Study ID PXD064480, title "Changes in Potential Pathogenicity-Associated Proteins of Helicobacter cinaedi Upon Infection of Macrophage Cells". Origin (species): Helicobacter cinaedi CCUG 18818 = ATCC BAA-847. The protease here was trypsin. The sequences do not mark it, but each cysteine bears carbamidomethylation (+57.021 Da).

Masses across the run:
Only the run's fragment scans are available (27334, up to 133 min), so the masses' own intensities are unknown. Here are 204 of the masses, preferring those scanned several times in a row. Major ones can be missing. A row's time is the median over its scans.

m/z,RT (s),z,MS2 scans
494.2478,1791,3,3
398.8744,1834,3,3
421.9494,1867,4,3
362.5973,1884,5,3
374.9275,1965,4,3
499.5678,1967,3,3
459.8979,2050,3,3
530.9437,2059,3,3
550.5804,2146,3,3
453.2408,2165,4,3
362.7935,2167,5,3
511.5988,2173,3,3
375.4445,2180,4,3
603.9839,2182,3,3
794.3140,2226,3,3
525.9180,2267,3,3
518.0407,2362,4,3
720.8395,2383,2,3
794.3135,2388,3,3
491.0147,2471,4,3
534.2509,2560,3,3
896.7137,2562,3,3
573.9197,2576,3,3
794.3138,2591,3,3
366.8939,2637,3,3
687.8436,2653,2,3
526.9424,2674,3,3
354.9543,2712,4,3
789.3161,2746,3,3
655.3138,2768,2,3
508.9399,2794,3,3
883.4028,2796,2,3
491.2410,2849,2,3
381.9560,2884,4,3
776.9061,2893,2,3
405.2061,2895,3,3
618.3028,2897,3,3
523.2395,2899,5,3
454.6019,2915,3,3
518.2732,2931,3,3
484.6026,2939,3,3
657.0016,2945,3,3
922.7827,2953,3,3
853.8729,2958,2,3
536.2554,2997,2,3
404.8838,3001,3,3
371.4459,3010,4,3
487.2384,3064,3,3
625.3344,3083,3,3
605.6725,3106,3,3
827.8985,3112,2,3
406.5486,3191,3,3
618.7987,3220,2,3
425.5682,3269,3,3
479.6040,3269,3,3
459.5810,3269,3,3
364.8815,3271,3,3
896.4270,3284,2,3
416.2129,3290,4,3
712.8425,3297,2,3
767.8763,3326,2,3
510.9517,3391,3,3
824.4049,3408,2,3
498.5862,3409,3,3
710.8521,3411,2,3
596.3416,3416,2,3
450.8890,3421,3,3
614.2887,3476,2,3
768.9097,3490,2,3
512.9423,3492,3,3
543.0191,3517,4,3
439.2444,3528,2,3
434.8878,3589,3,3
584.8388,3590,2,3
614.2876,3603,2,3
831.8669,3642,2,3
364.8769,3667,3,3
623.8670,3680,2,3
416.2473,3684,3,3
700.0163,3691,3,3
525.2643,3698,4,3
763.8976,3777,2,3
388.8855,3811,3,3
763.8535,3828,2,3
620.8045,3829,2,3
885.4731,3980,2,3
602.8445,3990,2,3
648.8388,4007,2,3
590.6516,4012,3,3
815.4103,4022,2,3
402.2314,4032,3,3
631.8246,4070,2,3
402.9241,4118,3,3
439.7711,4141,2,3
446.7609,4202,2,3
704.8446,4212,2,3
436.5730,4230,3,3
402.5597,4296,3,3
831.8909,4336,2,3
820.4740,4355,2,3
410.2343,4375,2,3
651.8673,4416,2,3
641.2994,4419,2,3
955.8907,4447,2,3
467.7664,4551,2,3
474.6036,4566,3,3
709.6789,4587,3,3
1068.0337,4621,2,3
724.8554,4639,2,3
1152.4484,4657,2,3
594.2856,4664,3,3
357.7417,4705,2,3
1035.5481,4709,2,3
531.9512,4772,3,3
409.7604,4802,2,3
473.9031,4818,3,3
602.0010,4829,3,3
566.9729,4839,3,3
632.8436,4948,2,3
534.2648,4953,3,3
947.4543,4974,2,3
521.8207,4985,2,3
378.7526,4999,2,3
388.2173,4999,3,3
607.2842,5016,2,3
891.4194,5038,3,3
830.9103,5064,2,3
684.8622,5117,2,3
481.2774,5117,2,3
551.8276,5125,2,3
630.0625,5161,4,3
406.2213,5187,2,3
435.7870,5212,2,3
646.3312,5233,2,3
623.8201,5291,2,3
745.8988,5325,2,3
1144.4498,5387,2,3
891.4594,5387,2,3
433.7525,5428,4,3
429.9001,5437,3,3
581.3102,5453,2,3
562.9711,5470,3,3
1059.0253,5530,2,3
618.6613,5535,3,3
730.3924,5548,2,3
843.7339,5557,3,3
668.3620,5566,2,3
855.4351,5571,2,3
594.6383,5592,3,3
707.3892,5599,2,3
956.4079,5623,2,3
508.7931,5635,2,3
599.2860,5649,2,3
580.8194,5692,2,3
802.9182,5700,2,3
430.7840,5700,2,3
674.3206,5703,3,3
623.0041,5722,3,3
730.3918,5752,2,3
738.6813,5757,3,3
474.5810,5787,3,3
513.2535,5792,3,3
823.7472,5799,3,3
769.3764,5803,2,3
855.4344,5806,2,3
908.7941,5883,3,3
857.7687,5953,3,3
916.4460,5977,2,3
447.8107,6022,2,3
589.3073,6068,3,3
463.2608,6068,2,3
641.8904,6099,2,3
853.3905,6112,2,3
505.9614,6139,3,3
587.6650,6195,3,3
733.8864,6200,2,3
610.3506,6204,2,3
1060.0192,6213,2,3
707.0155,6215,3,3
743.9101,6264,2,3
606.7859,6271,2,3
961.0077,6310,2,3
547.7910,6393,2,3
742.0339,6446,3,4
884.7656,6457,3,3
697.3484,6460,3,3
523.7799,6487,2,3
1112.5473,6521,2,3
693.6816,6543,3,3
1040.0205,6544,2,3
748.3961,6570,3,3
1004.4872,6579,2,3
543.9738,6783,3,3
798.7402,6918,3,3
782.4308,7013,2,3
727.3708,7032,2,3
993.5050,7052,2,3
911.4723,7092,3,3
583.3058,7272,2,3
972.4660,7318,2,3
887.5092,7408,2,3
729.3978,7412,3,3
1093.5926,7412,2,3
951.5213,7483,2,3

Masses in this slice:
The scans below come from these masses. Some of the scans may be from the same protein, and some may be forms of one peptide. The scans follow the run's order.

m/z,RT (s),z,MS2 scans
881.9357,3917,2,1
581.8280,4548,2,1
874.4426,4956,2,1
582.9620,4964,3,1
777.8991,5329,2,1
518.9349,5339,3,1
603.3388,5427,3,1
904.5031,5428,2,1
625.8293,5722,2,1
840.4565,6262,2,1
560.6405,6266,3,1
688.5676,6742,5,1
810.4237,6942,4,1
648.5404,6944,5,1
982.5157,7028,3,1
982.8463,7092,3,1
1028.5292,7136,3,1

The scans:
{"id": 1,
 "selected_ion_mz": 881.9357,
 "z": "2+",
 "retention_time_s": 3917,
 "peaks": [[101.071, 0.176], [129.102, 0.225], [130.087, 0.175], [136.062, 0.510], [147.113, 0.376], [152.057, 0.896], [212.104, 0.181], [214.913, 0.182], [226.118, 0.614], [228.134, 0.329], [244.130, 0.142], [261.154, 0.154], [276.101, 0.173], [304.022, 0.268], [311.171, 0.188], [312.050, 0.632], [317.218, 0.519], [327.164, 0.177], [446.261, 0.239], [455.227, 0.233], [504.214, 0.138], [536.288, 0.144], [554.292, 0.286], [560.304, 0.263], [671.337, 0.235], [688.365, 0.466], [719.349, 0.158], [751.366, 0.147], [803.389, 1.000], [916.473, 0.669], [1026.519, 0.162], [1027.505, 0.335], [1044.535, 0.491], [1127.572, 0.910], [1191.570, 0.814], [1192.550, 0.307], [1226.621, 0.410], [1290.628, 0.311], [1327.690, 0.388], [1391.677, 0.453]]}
What it could be:
  GSVQTVM[Oxidation]QLDQNEGLK	99%
Source protein: Carboxy-terminal processing protease (HCBAA847_1247, A0AAI8MMK7)
Peak labels:
803.389 → y7
1127.572 → y10-CH4SO
1191.570 → y10
916.473 → y8
226.118 → b3-H2O
317.218 → y3
1044.535 → y9
688.365 → y6
1391.677 → y12
1327.690 → y12-CH4SO
147.113 → y1
1027.505 → y9-NH3
228.134 → internal VQ
1290.628 → y11
554.292 → b6-H2O
560.304 → y5
446.261 → y4
671.337 → y6-NH3
455.227 → b5-H2O
129.102 → y1-H2O
101.071 → immonium Q
130.087 → y1-NH3
276.101 → internal M[Oxidation]Q
1026.519 → y9-H2O
719.349 → b7
751.366 → y13-H2O^2+
244.130 → b3
504.214 → internal M[Oxidation]QLD

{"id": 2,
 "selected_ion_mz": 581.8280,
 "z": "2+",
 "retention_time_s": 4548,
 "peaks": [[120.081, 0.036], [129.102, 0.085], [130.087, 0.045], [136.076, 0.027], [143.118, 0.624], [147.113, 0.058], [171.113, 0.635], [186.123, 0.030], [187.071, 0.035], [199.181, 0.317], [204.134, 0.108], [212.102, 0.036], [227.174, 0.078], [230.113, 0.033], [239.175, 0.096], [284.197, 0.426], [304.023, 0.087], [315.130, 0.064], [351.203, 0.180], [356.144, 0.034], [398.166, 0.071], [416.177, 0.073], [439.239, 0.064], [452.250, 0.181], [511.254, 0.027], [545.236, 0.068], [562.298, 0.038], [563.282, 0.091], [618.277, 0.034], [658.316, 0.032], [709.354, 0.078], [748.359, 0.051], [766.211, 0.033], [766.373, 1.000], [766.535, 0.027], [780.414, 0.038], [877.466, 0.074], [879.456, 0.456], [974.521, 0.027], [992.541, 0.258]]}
What it could be:
  AVLIGEQTFGK	99%
Source protein: Carboxy-terminal processing protease (HCBAA847_1247, A0AAI8MMK7)
Peak labels:
766.373 → y7
171.113 → b2
143.118 → a2
879.456 → y8
284.197 → b3
199.181 → internal LI-CO
992.541 → y9
452.250 → y4
351.203 → y3
204.134 → y2
563.282 → y5-NH3
129.102 → y1-H2O
709.354 → y6
227.174 → internal LI
416.177 → internal GEQT
315.130 → internal GEQ
147.113 → y1
748.359 → y7-H2O
130.087 → y1-NH3
562.298 → y5-H2O
212.102 → internal QT-H2O
120.081 → immonium F
187.071 → internal GE
230.113 → internal QT
186.123 → y2-H2O

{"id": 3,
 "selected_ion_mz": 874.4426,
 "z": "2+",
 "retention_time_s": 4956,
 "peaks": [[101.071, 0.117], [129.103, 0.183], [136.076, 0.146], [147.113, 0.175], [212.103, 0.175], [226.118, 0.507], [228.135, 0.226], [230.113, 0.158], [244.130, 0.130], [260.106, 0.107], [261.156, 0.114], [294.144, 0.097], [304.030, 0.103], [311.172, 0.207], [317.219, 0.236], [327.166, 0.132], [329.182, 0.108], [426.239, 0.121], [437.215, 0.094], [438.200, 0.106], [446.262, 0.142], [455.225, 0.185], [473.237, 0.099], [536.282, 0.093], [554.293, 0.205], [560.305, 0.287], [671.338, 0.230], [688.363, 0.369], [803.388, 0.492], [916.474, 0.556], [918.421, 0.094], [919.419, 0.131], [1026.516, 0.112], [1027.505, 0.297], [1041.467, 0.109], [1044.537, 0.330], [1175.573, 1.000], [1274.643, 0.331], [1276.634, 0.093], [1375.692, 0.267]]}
What it could be:
  GSVQTVMQLDQNEGLK selected as M+1	99%
Source protein: Carboxy-terminal processing protease (HCBAA847_1247, A0AAI8MMK7)
Peak labels:
1175.573 → y10
916.474 → y8
226.118 → b3-H2O
803.388 → y7
688.363 → y6
1274.643 → y11
1044.537 → y9
1027.505 → y9-NH3
560.305 → y5
1375.692 → y12
317.219 → y3
671.338 → y6-NH3
228.135 → internal VQ
311.172 → internal VQT-H2O
554.293 → b6-H2O
455.225 → b5-H2O
129.103 → y1-H2O
212.103 → internal QT-H2O
147.113 → y1
230.113 → internal QT
446.262 → y4
244.130 → b3
101.071 → immonium Q
1026.516 → y9-H2O
329.182 → internal VQT
260.106 → internal MQ
473.237 → b5

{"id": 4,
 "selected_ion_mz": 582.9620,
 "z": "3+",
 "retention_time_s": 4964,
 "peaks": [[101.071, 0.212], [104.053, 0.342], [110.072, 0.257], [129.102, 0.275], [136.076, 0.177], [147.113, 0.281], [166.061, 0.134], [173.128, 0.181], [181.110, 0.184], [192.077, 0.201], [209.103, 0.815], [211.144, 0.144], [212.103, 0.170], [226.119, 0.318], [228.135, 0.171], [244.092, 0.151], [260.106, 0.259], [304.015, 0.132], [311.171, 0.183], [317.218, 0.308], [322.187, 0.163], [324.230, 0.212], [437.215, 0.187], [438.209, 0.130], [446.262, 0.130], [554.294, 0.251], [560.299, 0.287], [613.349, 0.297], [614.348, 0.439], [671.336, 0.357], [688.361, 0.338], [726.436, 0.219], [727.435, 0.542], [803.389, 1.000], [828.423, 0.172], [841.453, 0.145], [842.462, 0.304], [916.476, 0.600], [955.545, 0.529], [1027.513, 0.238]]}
Relative to scan 1, the neutral mass is about 15.99 Da lighter. The peaks in common include that scan's y1, y3, y4, y5, y6, y7 and y8.
What it could be:
  GSVQTVMQLDQNEGLK	90%
Source protein: Carboxy-terminal processing protease (HCBAA847_1247, A0AAI8MMK7)
Peak labels:
803.389 → y7
916.476 → y8
671.336 → y6-NH3
104.053 → immonium M
688.361 → y6
226.119 → b3-H2O
317.218 → y3
560.299 → y5
147.113 → y1
129.102 → y1-H2O
554.294 → b6-H2O
1027.513 → y9-NH3
101.071 → immonium Q
446.262 → y4
Further peaks fit a co-eluting peptide: AHLDLPPFPR, charge 2, m/z 581.82; its peaks: b2 209.103, b3 322.187, b4 437.215, y5 613.349, y7 841.453

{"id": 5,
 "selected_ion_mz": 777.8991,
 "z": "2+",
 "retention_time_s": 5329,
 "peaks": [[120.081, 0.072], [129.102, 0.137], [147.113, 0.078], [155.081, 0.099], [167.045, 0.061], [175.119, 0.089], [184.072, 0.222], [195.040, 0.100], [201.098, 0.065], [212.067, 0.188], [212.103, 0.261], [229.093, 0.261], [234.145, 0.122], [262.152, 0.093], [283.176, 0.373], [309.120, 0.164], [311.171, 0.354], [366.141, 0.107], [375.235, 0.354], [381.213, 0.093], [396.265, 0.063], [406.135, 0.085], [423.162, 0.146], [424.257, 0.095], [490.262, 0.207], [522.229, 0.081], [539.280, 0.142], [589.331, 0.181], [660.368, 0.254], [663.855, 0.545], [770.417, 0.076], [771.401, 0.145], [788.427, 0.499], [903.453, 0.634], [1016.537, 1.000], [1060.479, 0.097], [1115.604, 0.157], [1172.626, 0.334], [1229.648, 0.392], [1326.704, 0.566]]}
What it could be:
  NNPGGVLDQAVDLSR	99%
Source protein: Carboxy-terminal processing protease (HCBAA847_1247, A0AAI8MMK7)
Peak labels:
1016.537 → y9
903.453 → y8
1326.704 → y13
663.855 → y13^2+
788.427 → y7
1229.648 → y12
375.235 → y3
311.171 → internal PGGV
1172.626 → y11
229.093 → b2
212.103 → internal NP
660.368 → y6
490.262 → y4
212.067 → b2-NH3
589.331 → y5
309.120 → b3-NH3
1115.604 → y10
423.162 → b5-NH3
771.401 → y7-NH3
539.280 → internal PGGVLD
366.141 → b4-NH3
155.081 → internal PG
424.257 → internal PGGVL
262.152 → y2
175.119 → y1
522.229 → b6-NH3
770.417 → y7-H2O
201.098 → a2

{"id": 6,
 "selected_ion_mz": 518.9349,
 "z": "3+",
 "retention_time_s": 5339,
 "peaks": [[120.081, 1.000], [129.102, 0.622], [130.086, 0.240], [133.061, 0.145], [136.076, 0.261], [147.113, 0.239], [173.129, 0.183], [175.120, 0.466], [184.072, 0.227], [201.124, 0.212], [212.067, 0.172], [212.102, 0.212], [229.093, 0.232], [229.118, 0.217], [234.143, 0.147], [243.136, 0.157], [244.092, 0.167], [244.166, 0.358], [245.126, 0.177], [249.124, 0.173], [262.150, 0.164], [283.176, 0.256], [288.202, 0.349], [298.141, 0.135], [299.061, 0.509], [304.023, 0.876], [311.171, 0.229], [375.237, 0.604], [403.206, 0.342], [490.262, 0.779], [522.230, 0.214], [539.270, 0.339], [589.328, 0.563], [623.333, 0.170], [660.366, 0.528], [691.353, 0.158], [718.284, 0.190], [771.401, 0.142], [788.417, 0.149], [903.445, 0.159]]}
Same neutral mass as scan 5, at another charge and at about the same time. Recurring here: scan 5's y1, y2, y3, y4, y5, y6, y7 and y8.
What it could be:
  NNPGGVLDQAVDLSR	99%
Source protein: Carboxy-terminal processing protease (HCBAA847_1247, A0AAI8MMK7)
Peak labels:
490.262 → y4
375.237 → y3
589.328 → y5
660.366 → y6
175.120 → y1
229.093 → b2
311.171 → internal PGGV
522.230 → b6-NH3
212.102 → internal PGG
245.126 → y2-NH3
212.067 → b2-NH3
262.150 → y2
903.445 → y8
788.417 → y7
771.401 → y7-NH3

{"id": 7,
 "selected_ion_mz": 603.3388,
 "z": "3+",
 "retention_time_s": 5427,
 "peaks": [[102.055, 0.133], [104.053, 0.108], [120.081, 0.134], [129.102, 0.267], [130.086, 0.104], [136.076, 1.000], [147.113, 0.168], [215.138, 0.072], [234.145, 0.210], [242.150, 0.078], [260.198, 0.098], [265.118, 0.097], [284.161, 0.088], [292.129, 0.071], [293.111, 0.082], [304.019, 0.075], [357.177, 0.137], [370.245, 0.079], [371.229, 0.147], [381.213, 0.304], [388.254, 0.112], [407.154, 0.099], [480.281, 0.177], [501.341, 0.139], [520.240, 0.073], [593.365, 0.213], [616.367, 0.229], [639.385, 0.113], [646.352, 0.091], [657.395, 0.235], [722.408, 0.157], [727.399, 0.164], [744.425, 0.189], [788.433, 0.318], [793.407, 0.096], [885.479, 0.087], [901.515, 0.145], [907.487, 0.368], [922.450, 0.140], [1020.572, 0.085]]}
What it could be:
  KLVTQSMIYQDIQLK	99%
Source protein: Carboxy-terminal processing protease (HCBAA847_1247, A0AAI8MMK7)
Peak labels:
136.076 → immonium Y
907.487 → y7
788.433 → b7
129.102 → y1-H2O
657.395 → b6
616.367 → y5
744.425 → y6
147.113 → y1
727.399 → y6-NH3
371.229 → y3-NH3
901.515 → b8
501.341 → y4
357.177 → internal QDI
639.385 → b6-H2O
388.254 → y3
104.053 → immonium M
130.086 → y1-NH3
407.154 → internal YQD
260.198 → y2
1020.572 → y8
370.245 → y3-H2O
242.150 → internal IQ
520.240 → internal IYQD
292.129 → internal YQ
Further peaks fit a co-eluting peptide: KLTYGTEEYEIVFSK, charge 3, m/z 602.98; its peaks: y2 234.145, y3 381.213, y4 480.281, y5 593.365, y6 722.408, b7 793.407, b8 922.450

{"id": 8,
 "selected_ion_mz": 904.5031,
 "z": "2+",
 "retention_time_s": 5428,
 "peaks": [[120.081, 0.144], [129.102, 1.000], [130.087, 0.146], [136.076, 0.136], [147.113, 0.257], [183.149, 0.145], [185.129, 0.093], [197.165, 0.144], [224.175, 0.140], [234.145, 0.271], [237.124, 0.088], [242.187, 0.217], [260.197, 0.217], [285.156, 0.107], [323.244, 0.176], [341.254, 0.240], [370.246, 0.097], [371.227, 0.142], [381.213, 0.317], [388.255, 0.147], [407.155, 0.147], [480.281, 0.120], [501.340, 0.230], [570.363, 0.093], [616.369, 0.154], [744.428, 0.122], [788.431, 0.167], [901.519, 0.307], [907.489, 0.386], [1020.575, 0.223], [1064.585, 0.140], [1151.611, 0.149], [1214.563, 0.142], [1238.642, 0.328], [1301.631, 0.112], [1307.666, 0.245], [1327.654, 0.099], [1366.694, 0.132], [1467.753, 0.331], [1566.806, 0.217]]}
Same neutral mass as scan 7, at another charge and at about the same time. The peaks in common include scan 7's y1, y2, y3, y4, y5, y6, y7 and y8.
What it could be:
  KLVTQSMIYQDIQLK	99%
Source protein: Carboxy-terminal processing protease (HCBAA847_1247, A0AAI8MMK7)
Peak labels:
129.102 → y1-H2O
907.489 → y7
1467.753 → y12
1238.642 → y10
901.519 → b8
147.113 → y1
1307.666 → b11
341.254 → b3
501.340 → y4
1020.575 → y8
260.197 → y2
242.187 → b2
1566.806 → y13
323.244 → b3-H2O
788.431 → b7
616.369 → y5
1151.611 → y9
407.155 → internal YQD
388.255 → y3
130.087 → y1-NH3
371.227 → y3-NH3
1064.585 → b9
224.175 → b2-H2O
136.076 → immonium Y
1366.694 → y11
744.428 → y6
370.246 → y3-H2O
570.363 → b5
Further peaks fit a co-eluting peptide: KLTYGTEEYEIVFSK, charge 2, m/z 903.96; its peaks: y2 234.145, y3 381.213, y4 480.281, b10 1214.563, y11 1301.631

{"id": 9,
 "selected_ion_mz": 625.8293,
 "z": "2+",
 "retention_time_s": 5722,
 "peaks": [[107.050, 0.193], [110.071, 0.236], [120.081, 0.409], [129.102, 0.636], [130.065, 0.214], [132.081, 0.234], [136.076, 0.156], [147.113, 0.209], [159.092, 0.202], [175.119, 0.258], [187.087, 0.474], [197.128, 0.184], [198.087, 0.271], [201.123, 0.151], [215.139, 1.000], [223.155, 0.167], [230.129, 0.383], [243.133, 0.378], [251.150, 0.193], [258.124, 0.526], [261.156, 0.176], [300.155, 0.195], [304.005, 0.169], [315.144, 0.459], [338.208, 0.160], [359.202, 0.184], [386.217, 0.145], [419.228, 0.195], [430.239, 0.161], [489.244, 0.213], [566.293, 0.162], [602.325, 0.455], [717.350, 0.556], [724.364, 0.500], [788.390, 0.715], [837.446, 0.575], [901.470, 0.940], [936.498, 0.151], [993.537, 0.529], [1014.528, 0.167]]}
What it could be:
  AWGVIGTFGTNK	99%
Source protein: Carboxy-terminal processing protease (HCBAA847_1247, A0AAI8MMK7)
Peak labels:
129.102 → y1-H2O
837.446 → y8
993.537 → y10
258.124 → b2
724.364 → y7
315.144 → b3
120.081 → immonium F
230.129 → a2
147.113 → y1
159.092 → immonium W
419.228 → y4
261.156 → y2
566.293 → y5

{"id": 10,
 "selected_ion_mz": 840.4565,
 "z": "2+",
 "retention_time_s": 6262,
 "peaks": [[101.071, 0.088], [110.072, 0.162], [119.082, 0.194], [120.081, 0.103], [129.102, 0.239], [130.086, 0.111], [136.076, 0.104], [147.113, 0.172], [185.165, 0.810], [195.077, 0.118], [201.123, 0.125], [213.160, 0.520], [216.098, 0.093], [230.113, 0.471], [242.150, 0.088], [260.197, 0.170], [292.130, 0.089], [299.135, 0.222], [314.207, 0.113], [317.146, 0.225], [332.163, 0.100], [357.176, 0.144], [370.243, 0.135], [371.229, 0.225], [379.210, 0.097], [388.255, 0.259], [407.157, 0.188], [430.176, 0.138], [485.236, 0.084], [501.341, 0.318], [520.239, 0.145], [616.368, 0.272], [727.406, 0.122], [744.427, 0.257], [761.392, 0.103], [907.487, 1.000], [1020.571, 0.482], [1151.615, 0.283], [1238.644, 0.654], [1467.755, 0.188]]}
Compared with scan 8, this peptide measures about 128.09 Da lighter. The peaks in common include scan 8's y4, y5, y6, y7, y8, y9, y10 and y12. Shifted by that mass: that scan's b3 to 213.160 (b2 here).
What it could be:
  LVTQSMIYQDIQLK	99%
Source protein: Carboxy-terminal processing protease (HCBAA847_1247, A0AAI8MMK7)
Peak labels:
907.487 → y7
185.165 → a2
1238.644 → y10
213.160 → b2
1020.571 → y8
230.113 → internal TQ
501.341 → y4
1151.615 → y9
616.368 → y5
388.255 → y3
744.427 → y6
129.102 → y1-H2O
317.146 → internal TQS
371.229 → y3-NH3
299.135 → internal TQS-H2O
1467.755 → y12
407.157 → internal YQD
147.113 → y1
260.197 → y2
520.239 → internal IYQD
357.176 → internal QDI
370.243 → y3-H2O
201.123 → internal VT
314.207 → b3
130.086 → y1-NH3
136.076 → immonium Y
332.163 → internal SMI
216.098 → internal QS
292.130 → internal YQ
242.150 → internal IQ
101.071 → immonium Q
485.236 → internal QDIQ

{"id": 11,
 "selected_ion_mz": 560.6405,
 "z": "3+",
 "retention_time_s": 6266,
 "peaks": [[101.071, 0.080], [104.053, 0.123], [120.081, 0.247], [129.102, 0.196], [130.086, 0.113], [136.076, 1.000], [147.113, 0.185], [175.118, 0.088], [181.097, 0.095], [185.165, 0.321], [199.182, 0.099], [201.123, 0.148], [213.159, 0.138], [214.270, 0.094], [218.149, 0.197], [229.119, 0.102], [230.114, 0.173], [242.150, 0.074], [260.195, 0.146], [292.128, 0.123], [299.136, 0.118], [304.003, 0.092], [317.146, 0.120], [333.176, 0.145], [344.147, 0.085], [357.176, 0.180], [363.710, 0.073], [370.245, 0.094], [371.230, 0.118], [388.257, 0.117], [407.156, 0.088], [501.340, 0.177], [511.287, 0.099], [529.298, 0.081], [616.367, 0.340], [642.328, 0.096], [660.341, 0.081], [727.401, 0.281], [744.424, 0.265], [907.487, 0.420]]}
Same neutral mass as scan 10, in a different charge state and at about the same time. The peaks in common include that scan's b2, y1, y2, y3, y4, y5, y6 and y7.
What it could be:
  LVTQSMIYQDIQLK	99%
Source protein: Carboxy-terminal processing protease (HCBAA847_1247, A0AAI8MMK7)
Peak labels:
136.076 → immonium Y
907.487 → y7
616.367 → y5
185.165 → a2
727.401 → y6-NH3
744.424 → y6
129.102 → y1-H2O
147.113 → y1
357.176 → internal QDI
501.340 → y4
230.114 → internal TQ
201.123 → internal VT
260.195 → y2
213.159 → b2
104.053 → immonium M
292.128 → internal YQ
317.146 → internal TQS
299.136 → internal TQS-H2O
371.230 → y3-NH3
388.257 → y3
130.086 → y1-NH3
229.119 → internal DI
511.287 → b5-H2O
642.328 → b6-H2O
370.245 → y3-H2O
407.156 → internal YQD
529.298 → b5
660.341 → b6
101.071 → immonium Q
242.150 → internal IQ
363.710 → y6-H2O^2+

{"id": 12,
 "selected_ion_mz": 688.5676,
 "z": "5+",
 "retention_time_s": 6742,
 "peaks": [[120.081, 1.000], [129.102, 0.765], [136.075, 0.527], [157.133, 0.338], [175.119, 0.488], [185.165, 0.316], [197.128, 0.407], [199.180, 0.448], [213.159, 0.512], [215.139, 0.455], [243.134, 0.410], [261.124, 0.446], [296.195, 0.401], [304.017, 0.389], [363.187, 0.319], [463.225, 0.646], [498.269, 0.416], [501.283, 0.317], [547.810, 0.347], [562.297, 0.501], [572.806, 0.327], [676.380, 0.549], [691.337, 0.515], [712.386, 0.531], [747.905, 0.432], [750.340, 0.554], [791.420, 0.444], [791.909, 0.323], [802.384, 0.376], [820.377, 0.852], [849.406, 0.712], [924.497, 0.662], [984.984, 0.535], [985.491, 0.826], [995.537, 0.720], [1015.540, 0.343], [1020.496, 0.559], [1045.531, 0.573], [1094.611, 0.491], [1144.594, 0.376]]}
What it could be:
  AKGASYGDVPVVVLIN[Deamidated]GGSASASEIVAGALQDHKR selected as M+1	90%
Source protein: Carboxy-terminal processing protease (HCBAA847_1247, A0AAI8MMK7)
Peak labels:
120.081 → b3-H2O^2+
985.491 → y20^2+ isotope
995.537 → y9
849.406 → b9
924.497 → y8
1045.531 → b11
750.340 → b8
984.984 → y20^2+
712.386 → y13^2+
136.075 → immonium Y
213.159 → internal VL
1094.611 → y10
175.119 → y1
215.139 → internal EI-CO
791.420 → y15^2+
747.905 → y14^2+
498.269 → y9^2+
243.134 → internal EI
197.128 → internal VP
296.195 → internal VPV
1144.594 → b12
547.810 → y10^2+
572.806 → b12^2+
185.165 → internal VL-CO

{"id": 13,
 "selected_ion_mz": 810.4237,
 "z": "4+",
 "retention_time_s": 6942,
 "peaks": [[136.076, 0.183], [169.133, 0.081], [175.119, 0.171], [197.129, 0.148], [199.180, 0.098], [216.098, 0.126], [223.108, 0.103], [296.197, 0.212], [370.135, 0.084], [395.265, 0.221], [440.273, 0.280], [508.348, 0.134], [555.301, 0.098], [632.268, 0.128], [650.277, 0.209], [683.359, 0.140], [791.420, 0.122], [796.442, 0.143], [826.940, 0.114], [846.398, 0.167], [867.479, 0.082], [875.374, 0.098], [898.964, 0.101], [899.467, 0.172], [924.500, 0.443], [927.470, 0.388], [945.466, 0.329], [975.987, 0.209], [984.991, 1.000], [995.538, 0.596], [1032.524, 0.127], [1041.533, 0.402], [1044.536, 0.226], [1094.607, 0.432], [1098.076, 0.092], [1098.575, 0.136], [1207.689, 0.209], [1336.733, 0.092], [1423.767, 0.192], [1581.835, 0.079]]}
What it could be:
  GASYGDVPVVVLIN[Deamidated]GGSASASEIVAGALQDHKR	90%
Source protein: Carboxy-terminal processing protease (HCBAA847_1247, A0AAI8MMK7)
Peak labels:
984.991 → y20^2+
995.538 → y9
924.500 → y8
1094.607 → y10
1041.533 → y21^2+
927.470 → y19^2+
945.466 → b10
440.273 → y3
1044.536 → b11
395.265 → internal VPVV
296.197 → internal VPV
1207.689 → y11
650.277 → b7
975.987 → y20-H2O^2+
1423.767 → y13
136.076 → immonium Y
899.467 → y18^2+ isotope
175.119 → y1
846.398 → b9
197.129 → internal VP
796.442 → y6
683.359 → y5
1098.575 → y22^2+ isotope
508.348 → internal PVVVL
632.268 → b7-H2O
1032.524 → y21-H2O^2+
216.098 → b3
791.420 → y15^2+
826.940 → y16^2+
898.964 → y18^2+
555.301 → y4
1336.733 → y12
1098.076 → y22^2+
867.479 → y7
169.133 → internal VP-CO
1581.835 → y15

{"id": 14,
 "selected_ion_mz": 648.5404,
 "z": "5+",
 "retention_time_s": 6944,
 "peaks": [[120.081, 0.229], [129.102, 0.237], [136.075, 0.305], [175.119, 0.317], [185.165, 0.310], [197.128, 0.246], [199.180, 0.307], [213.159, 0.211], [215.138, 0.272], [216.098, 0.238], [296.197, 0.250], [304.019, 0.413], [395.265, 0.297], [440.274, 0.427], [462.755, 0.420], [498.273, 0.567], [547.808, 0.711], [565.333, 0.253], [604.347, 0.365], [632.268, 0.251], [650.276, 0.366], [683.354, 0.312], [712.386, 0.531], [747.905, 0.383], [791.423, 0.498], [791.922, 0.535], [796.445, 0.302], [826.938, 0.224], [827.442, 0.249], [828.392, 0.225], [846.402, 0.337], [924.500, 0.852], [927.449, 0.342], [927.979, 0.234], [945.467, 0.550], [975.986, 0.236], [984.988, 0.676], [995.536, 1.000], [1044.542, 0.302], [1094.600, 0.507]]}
Same neutral mass as scan 13, at another charge and at about the same time. Shared peaks include that scan's y5, y6, y8, y9, y10, y15^2+, y16^2+ and y20^2+.
What it could be:
  GASYGDVPVVVLIN[Deamidated]GGSASASEIVAGALQDHKR	90%
Source protein: Carboxy-terminal processing protease (HCBAA847_1247, A0AAI8MMK7)
Peak labels:
995.536 → y9
924.500 → y8
547.808 → y10^2+
984.988 → y20^2+
498.273 → y9^2+
945.467 → b10
791.922 → y15^2+ isotope
712.386 → y13^2+
1094.600 → y10
791.423 → y15^2+
440.274 → y3
462.755 → y8^2+
747.905 → y14^2+
650.276 → b7
604.347 → y11^2+
927.449 → b10-H2O
846.402 → b9
175.119 → y1
683.354 → y5
185.165 → internal VL-CO
136.075 → immonium Y
796.445 → y6
1044.542 → b11
395.265 → internal VPVV
632.268 → b7-H2O
296.197 → internal VPV
827.442 → y16^2+ isotope
197.128 → internal VP
216.098 → b3
975.986 → y20-H2O^2+
828.392 → b9-H2O
826.938 → y16^2+
213.159 → internal VL

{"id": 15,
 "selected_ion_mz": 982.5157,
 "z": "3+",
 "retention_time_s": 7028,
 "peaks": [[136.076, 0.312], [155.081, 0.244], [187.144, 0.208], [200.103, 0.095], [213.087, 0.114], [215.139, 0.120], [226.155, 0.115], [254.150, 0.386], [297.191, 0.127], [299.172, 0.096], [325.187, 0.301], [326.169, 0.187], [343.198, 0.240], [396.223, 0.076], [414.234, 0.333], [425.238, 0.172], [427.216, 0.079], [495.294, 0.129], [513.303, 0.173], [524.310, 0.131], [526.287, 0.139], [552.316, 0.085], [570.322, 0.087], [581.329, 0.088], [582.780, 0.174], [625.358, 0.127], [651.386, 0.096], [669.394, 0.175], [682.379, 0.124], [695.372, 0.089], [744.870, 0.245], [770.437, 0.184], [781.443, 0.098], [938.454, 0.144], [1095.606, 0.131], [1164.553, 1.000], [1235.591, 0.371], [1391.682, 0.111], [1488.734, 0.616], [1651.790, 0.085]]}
What it could be:
  TIQAVGVTPDIVVYPGVAPENENSFSIK selected as M+1	99%
Source protein: Carboxy-terminal processing protease (HCBAA847_1247, A0AAI8MMK7)
Peak labels:
1164.553 → y10
1488.734 → y14
254.150 → internal PGV
1235.591 → y11
414.234 → b4
136.076 → immonium Y
325.187 → b3-H2O
744.870 → y14^2+
155.081 → internal PG
343.198 → b3
187.144 → a2
326.169 → b3-NH3
770.437 → b8
669.394 → b7
582.780 → y10^2+
513.303 → b5
425.238 → internal PDIV
938.454 → y8
524.310 → internal PDIVV
1095.606 → b11
495.294 → b5-H2O
215.139 → b2
213.087 → internal PD
1391.682 → y13
651.386 → b7-H2O
299.172 → internal QAV
200.103 → internal QA
695.372 → y6
581.329 → y5
570.322 → b6
552.316 → b6-H2O
1651.790 → y15
427.216 → internal TPDI
396.223 → b4-H2O

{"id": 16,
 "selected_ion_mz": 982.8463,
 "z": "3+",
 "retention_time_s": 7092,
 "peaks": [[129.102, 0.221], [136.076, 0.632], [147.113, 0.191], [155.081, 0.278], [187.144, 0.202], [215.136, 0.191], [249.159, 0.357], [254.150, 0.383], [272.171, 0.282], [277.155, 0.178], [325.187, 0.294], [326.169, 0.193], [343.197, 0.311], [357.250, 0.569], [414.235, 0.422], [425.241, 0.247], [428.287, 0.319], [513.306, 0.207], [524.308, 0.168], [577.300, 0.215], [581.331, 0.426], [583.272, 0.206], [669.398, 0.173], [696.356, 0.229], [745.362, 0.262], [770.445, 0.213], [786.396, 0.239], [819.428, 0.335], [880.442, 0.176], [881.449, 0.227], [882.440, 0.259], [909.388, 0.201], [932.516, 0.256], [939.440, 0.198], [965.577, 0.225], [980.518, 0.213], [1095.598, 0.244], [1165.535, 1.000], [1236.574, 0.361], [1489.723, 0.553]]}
What it could be:
  TIQAVGVTPDIVVYPGVAPENEN[Deamidated]SFSIK selected as M+1	90%
Source protein: Carboxy-terminal processing protease (HCBAA847_1247, A0AAI8MMK7)
Peak labels:
1165.535 → y10
136.076 → immonium Y
1489.723 → y14
581.331 → y5
414.235 → b4
254.150 → internal PGV
1236.574 → y11
343.197 → b3
325.187 → b3-H2O
155.081 → internal PG
745.362 → y14^2+
425.241 → internal PDIV
1095.598 → b11
696.356 → y6
129.102 → y1-H2O
770.445 → b8
513.306 → b5
583.272 → y10^2+
187.144 → a2
939.440 → y8
326.169 → b3-NH3
215.136 → b2
147.113 → y1
669.398 → b7
524.308 → internal PDIVV

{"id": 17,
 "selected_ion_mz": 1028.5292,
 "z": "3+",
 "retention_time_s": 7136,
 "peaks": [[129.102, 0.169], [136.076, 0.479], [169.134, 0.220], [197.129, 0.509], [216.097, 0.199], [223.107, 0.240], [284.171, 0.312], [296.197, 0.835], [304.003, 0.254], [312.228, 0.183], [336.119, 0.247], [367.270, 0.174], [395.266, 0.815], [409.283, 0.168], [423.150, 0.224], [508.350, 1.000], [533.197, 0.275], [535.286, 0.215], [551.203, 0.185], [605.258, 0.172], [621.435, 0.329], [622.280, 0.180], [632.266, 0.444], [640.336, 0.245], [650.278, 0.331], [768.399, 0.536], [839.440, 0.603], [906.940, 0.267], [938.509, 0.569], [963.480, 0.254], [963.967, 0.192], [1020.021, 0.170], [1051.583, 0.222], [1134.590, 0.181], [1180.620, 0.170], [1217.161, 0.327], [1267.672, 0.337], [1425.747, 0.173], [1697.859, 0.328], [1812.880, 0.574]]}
What it could be:
  GASYGDVPVVVLIN[Deamidated]GGSASASEIVAGALQDHK selected as M+1	90%
Source protein: Carboxy-terminal processing protease (HCBAA847_1247, A0AAI8MMK7)
Peak labels:
508.350 → internal PVVVL
296.197 → internal VPV
395.266 → internal VPVV
839.440 → y8
1812.880 → y19
938.509 → y9
768.399 → y7
197.129 → internal VP
136.076 → immonium Y
632.266 → b7-H2O
1267.672 → y12
650.278 → b7
621.435 → internal PVVVLI
1697.859 → y18
1217.161 → y25^2+
284.171 → y2
533.197 → b6-H2O
906.940 → y19^2+
963.480 → y20^2+
336.119 → internal YGD
640.336 → y5
423.150 → internal SYGD
1051.583 → y10
169.134 → internal VP-CO
216.097 → b3
551.203 → b6
312.228 → internal VVL
622.280 → a7
1425.747 → y14
1020.021 → y21^2+
1180.620 → y11
129.102 → y1-H2O

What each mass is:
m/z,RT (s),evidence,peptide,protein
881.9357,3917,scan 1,GSVQTVM[Oxidation]QLDQNEGLK,Carboxy-terminal processing protease (A0AAI8MMK7)
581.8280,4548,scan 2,AVLIGEQTFGK,Carboxy-terminal processing protease (A0AAI8MMK7)
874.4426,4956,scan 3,GSVQTVMQLDQNEGLK selected as M+1,Carboxy-terminal processing protease (A0AAI8MMK7)
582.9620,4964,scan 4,GSVQTVMQLDQNEGLK,Carboxy-terminal processing protease (A0AAI8MMK7)
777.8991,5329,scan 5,NNPGGVLDQAVDLSR,Carboxy-terminal processing protease (A0AAI8MMK7)
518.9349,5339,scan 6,NNPGGVLDQAVDLSR,Carboxy-terminal processing protease (A0AAI8MMK7)
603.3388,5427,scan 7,KLVTQSMIYQDIQLK,Carboxy-terminal processing protease (A0AAI8MMK7)
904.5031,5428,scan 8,KLVTQSMIYQDIQLK,Carboxy-terminal processing protease (A0AAI8MMK7)
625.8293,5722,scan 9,AWGVIGTFGTNK,Carboxy-terminal processing protease (A0AAI8MMK7)
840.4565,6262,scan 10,LVTQSMIYQDIQLK,Carboxy-terminal processing protease (A0AAI8MMK7)
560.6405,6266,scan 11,LVTQSMIYQDIQLK,Carboxy-terminal processing protease (A0AAI8MMK7)
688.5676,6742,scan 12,AKGASYGDVPVVVLIN[Deamidated]GGSASASEIVAGALQDHKR selected as M+1,Carboxy-terminal processing protease (A0AAI8MMK7)
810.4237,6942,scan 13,GASYGDVPVVVLIN[Deamidated]GGSASASEIVAGALQDHKR,Carboxy-terminal processing protease (A0AAI8MMK7)
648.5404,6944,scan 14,GASYGDVPVVVLIN[Deamidated]GGSASASEIVAGALQDHKR,Carboxy-terminal processing protease (A0AAI8MMK7)
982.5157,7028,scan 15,TIQAVGVTPDIVVYPGVAPENENSFSIK selected as M+1,Carboxy-terminal processing protease (A0AAI8MMK7)
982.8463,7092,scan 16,TIQAVGVTPDIVVYPGVAPENEN[Deamidated]SFSIK selected as M+1,Carboxy-terminal processing protease (A0AAI8MMK7)
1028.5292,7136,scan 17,GASYGDVPVVVLIN[Deamidated]GGSASASEIVAGALQDHK selected as M+1,Carboxy-terminal processing protease (A0AAI8MMK7)

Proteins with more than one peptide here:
- Scans 1, 2, 3, 4, 5, 6, 7, 8, 9, 10, 11, 12, 13, 14, 15, 16 and 17: 10 peptides of Carboxy-terminal processing protease (HCBAA847_1247, A0AAI8MMK7). These scans cover residues 241-255, 279-340, 353-380, 415-429 and 437-448 of its 450 residues.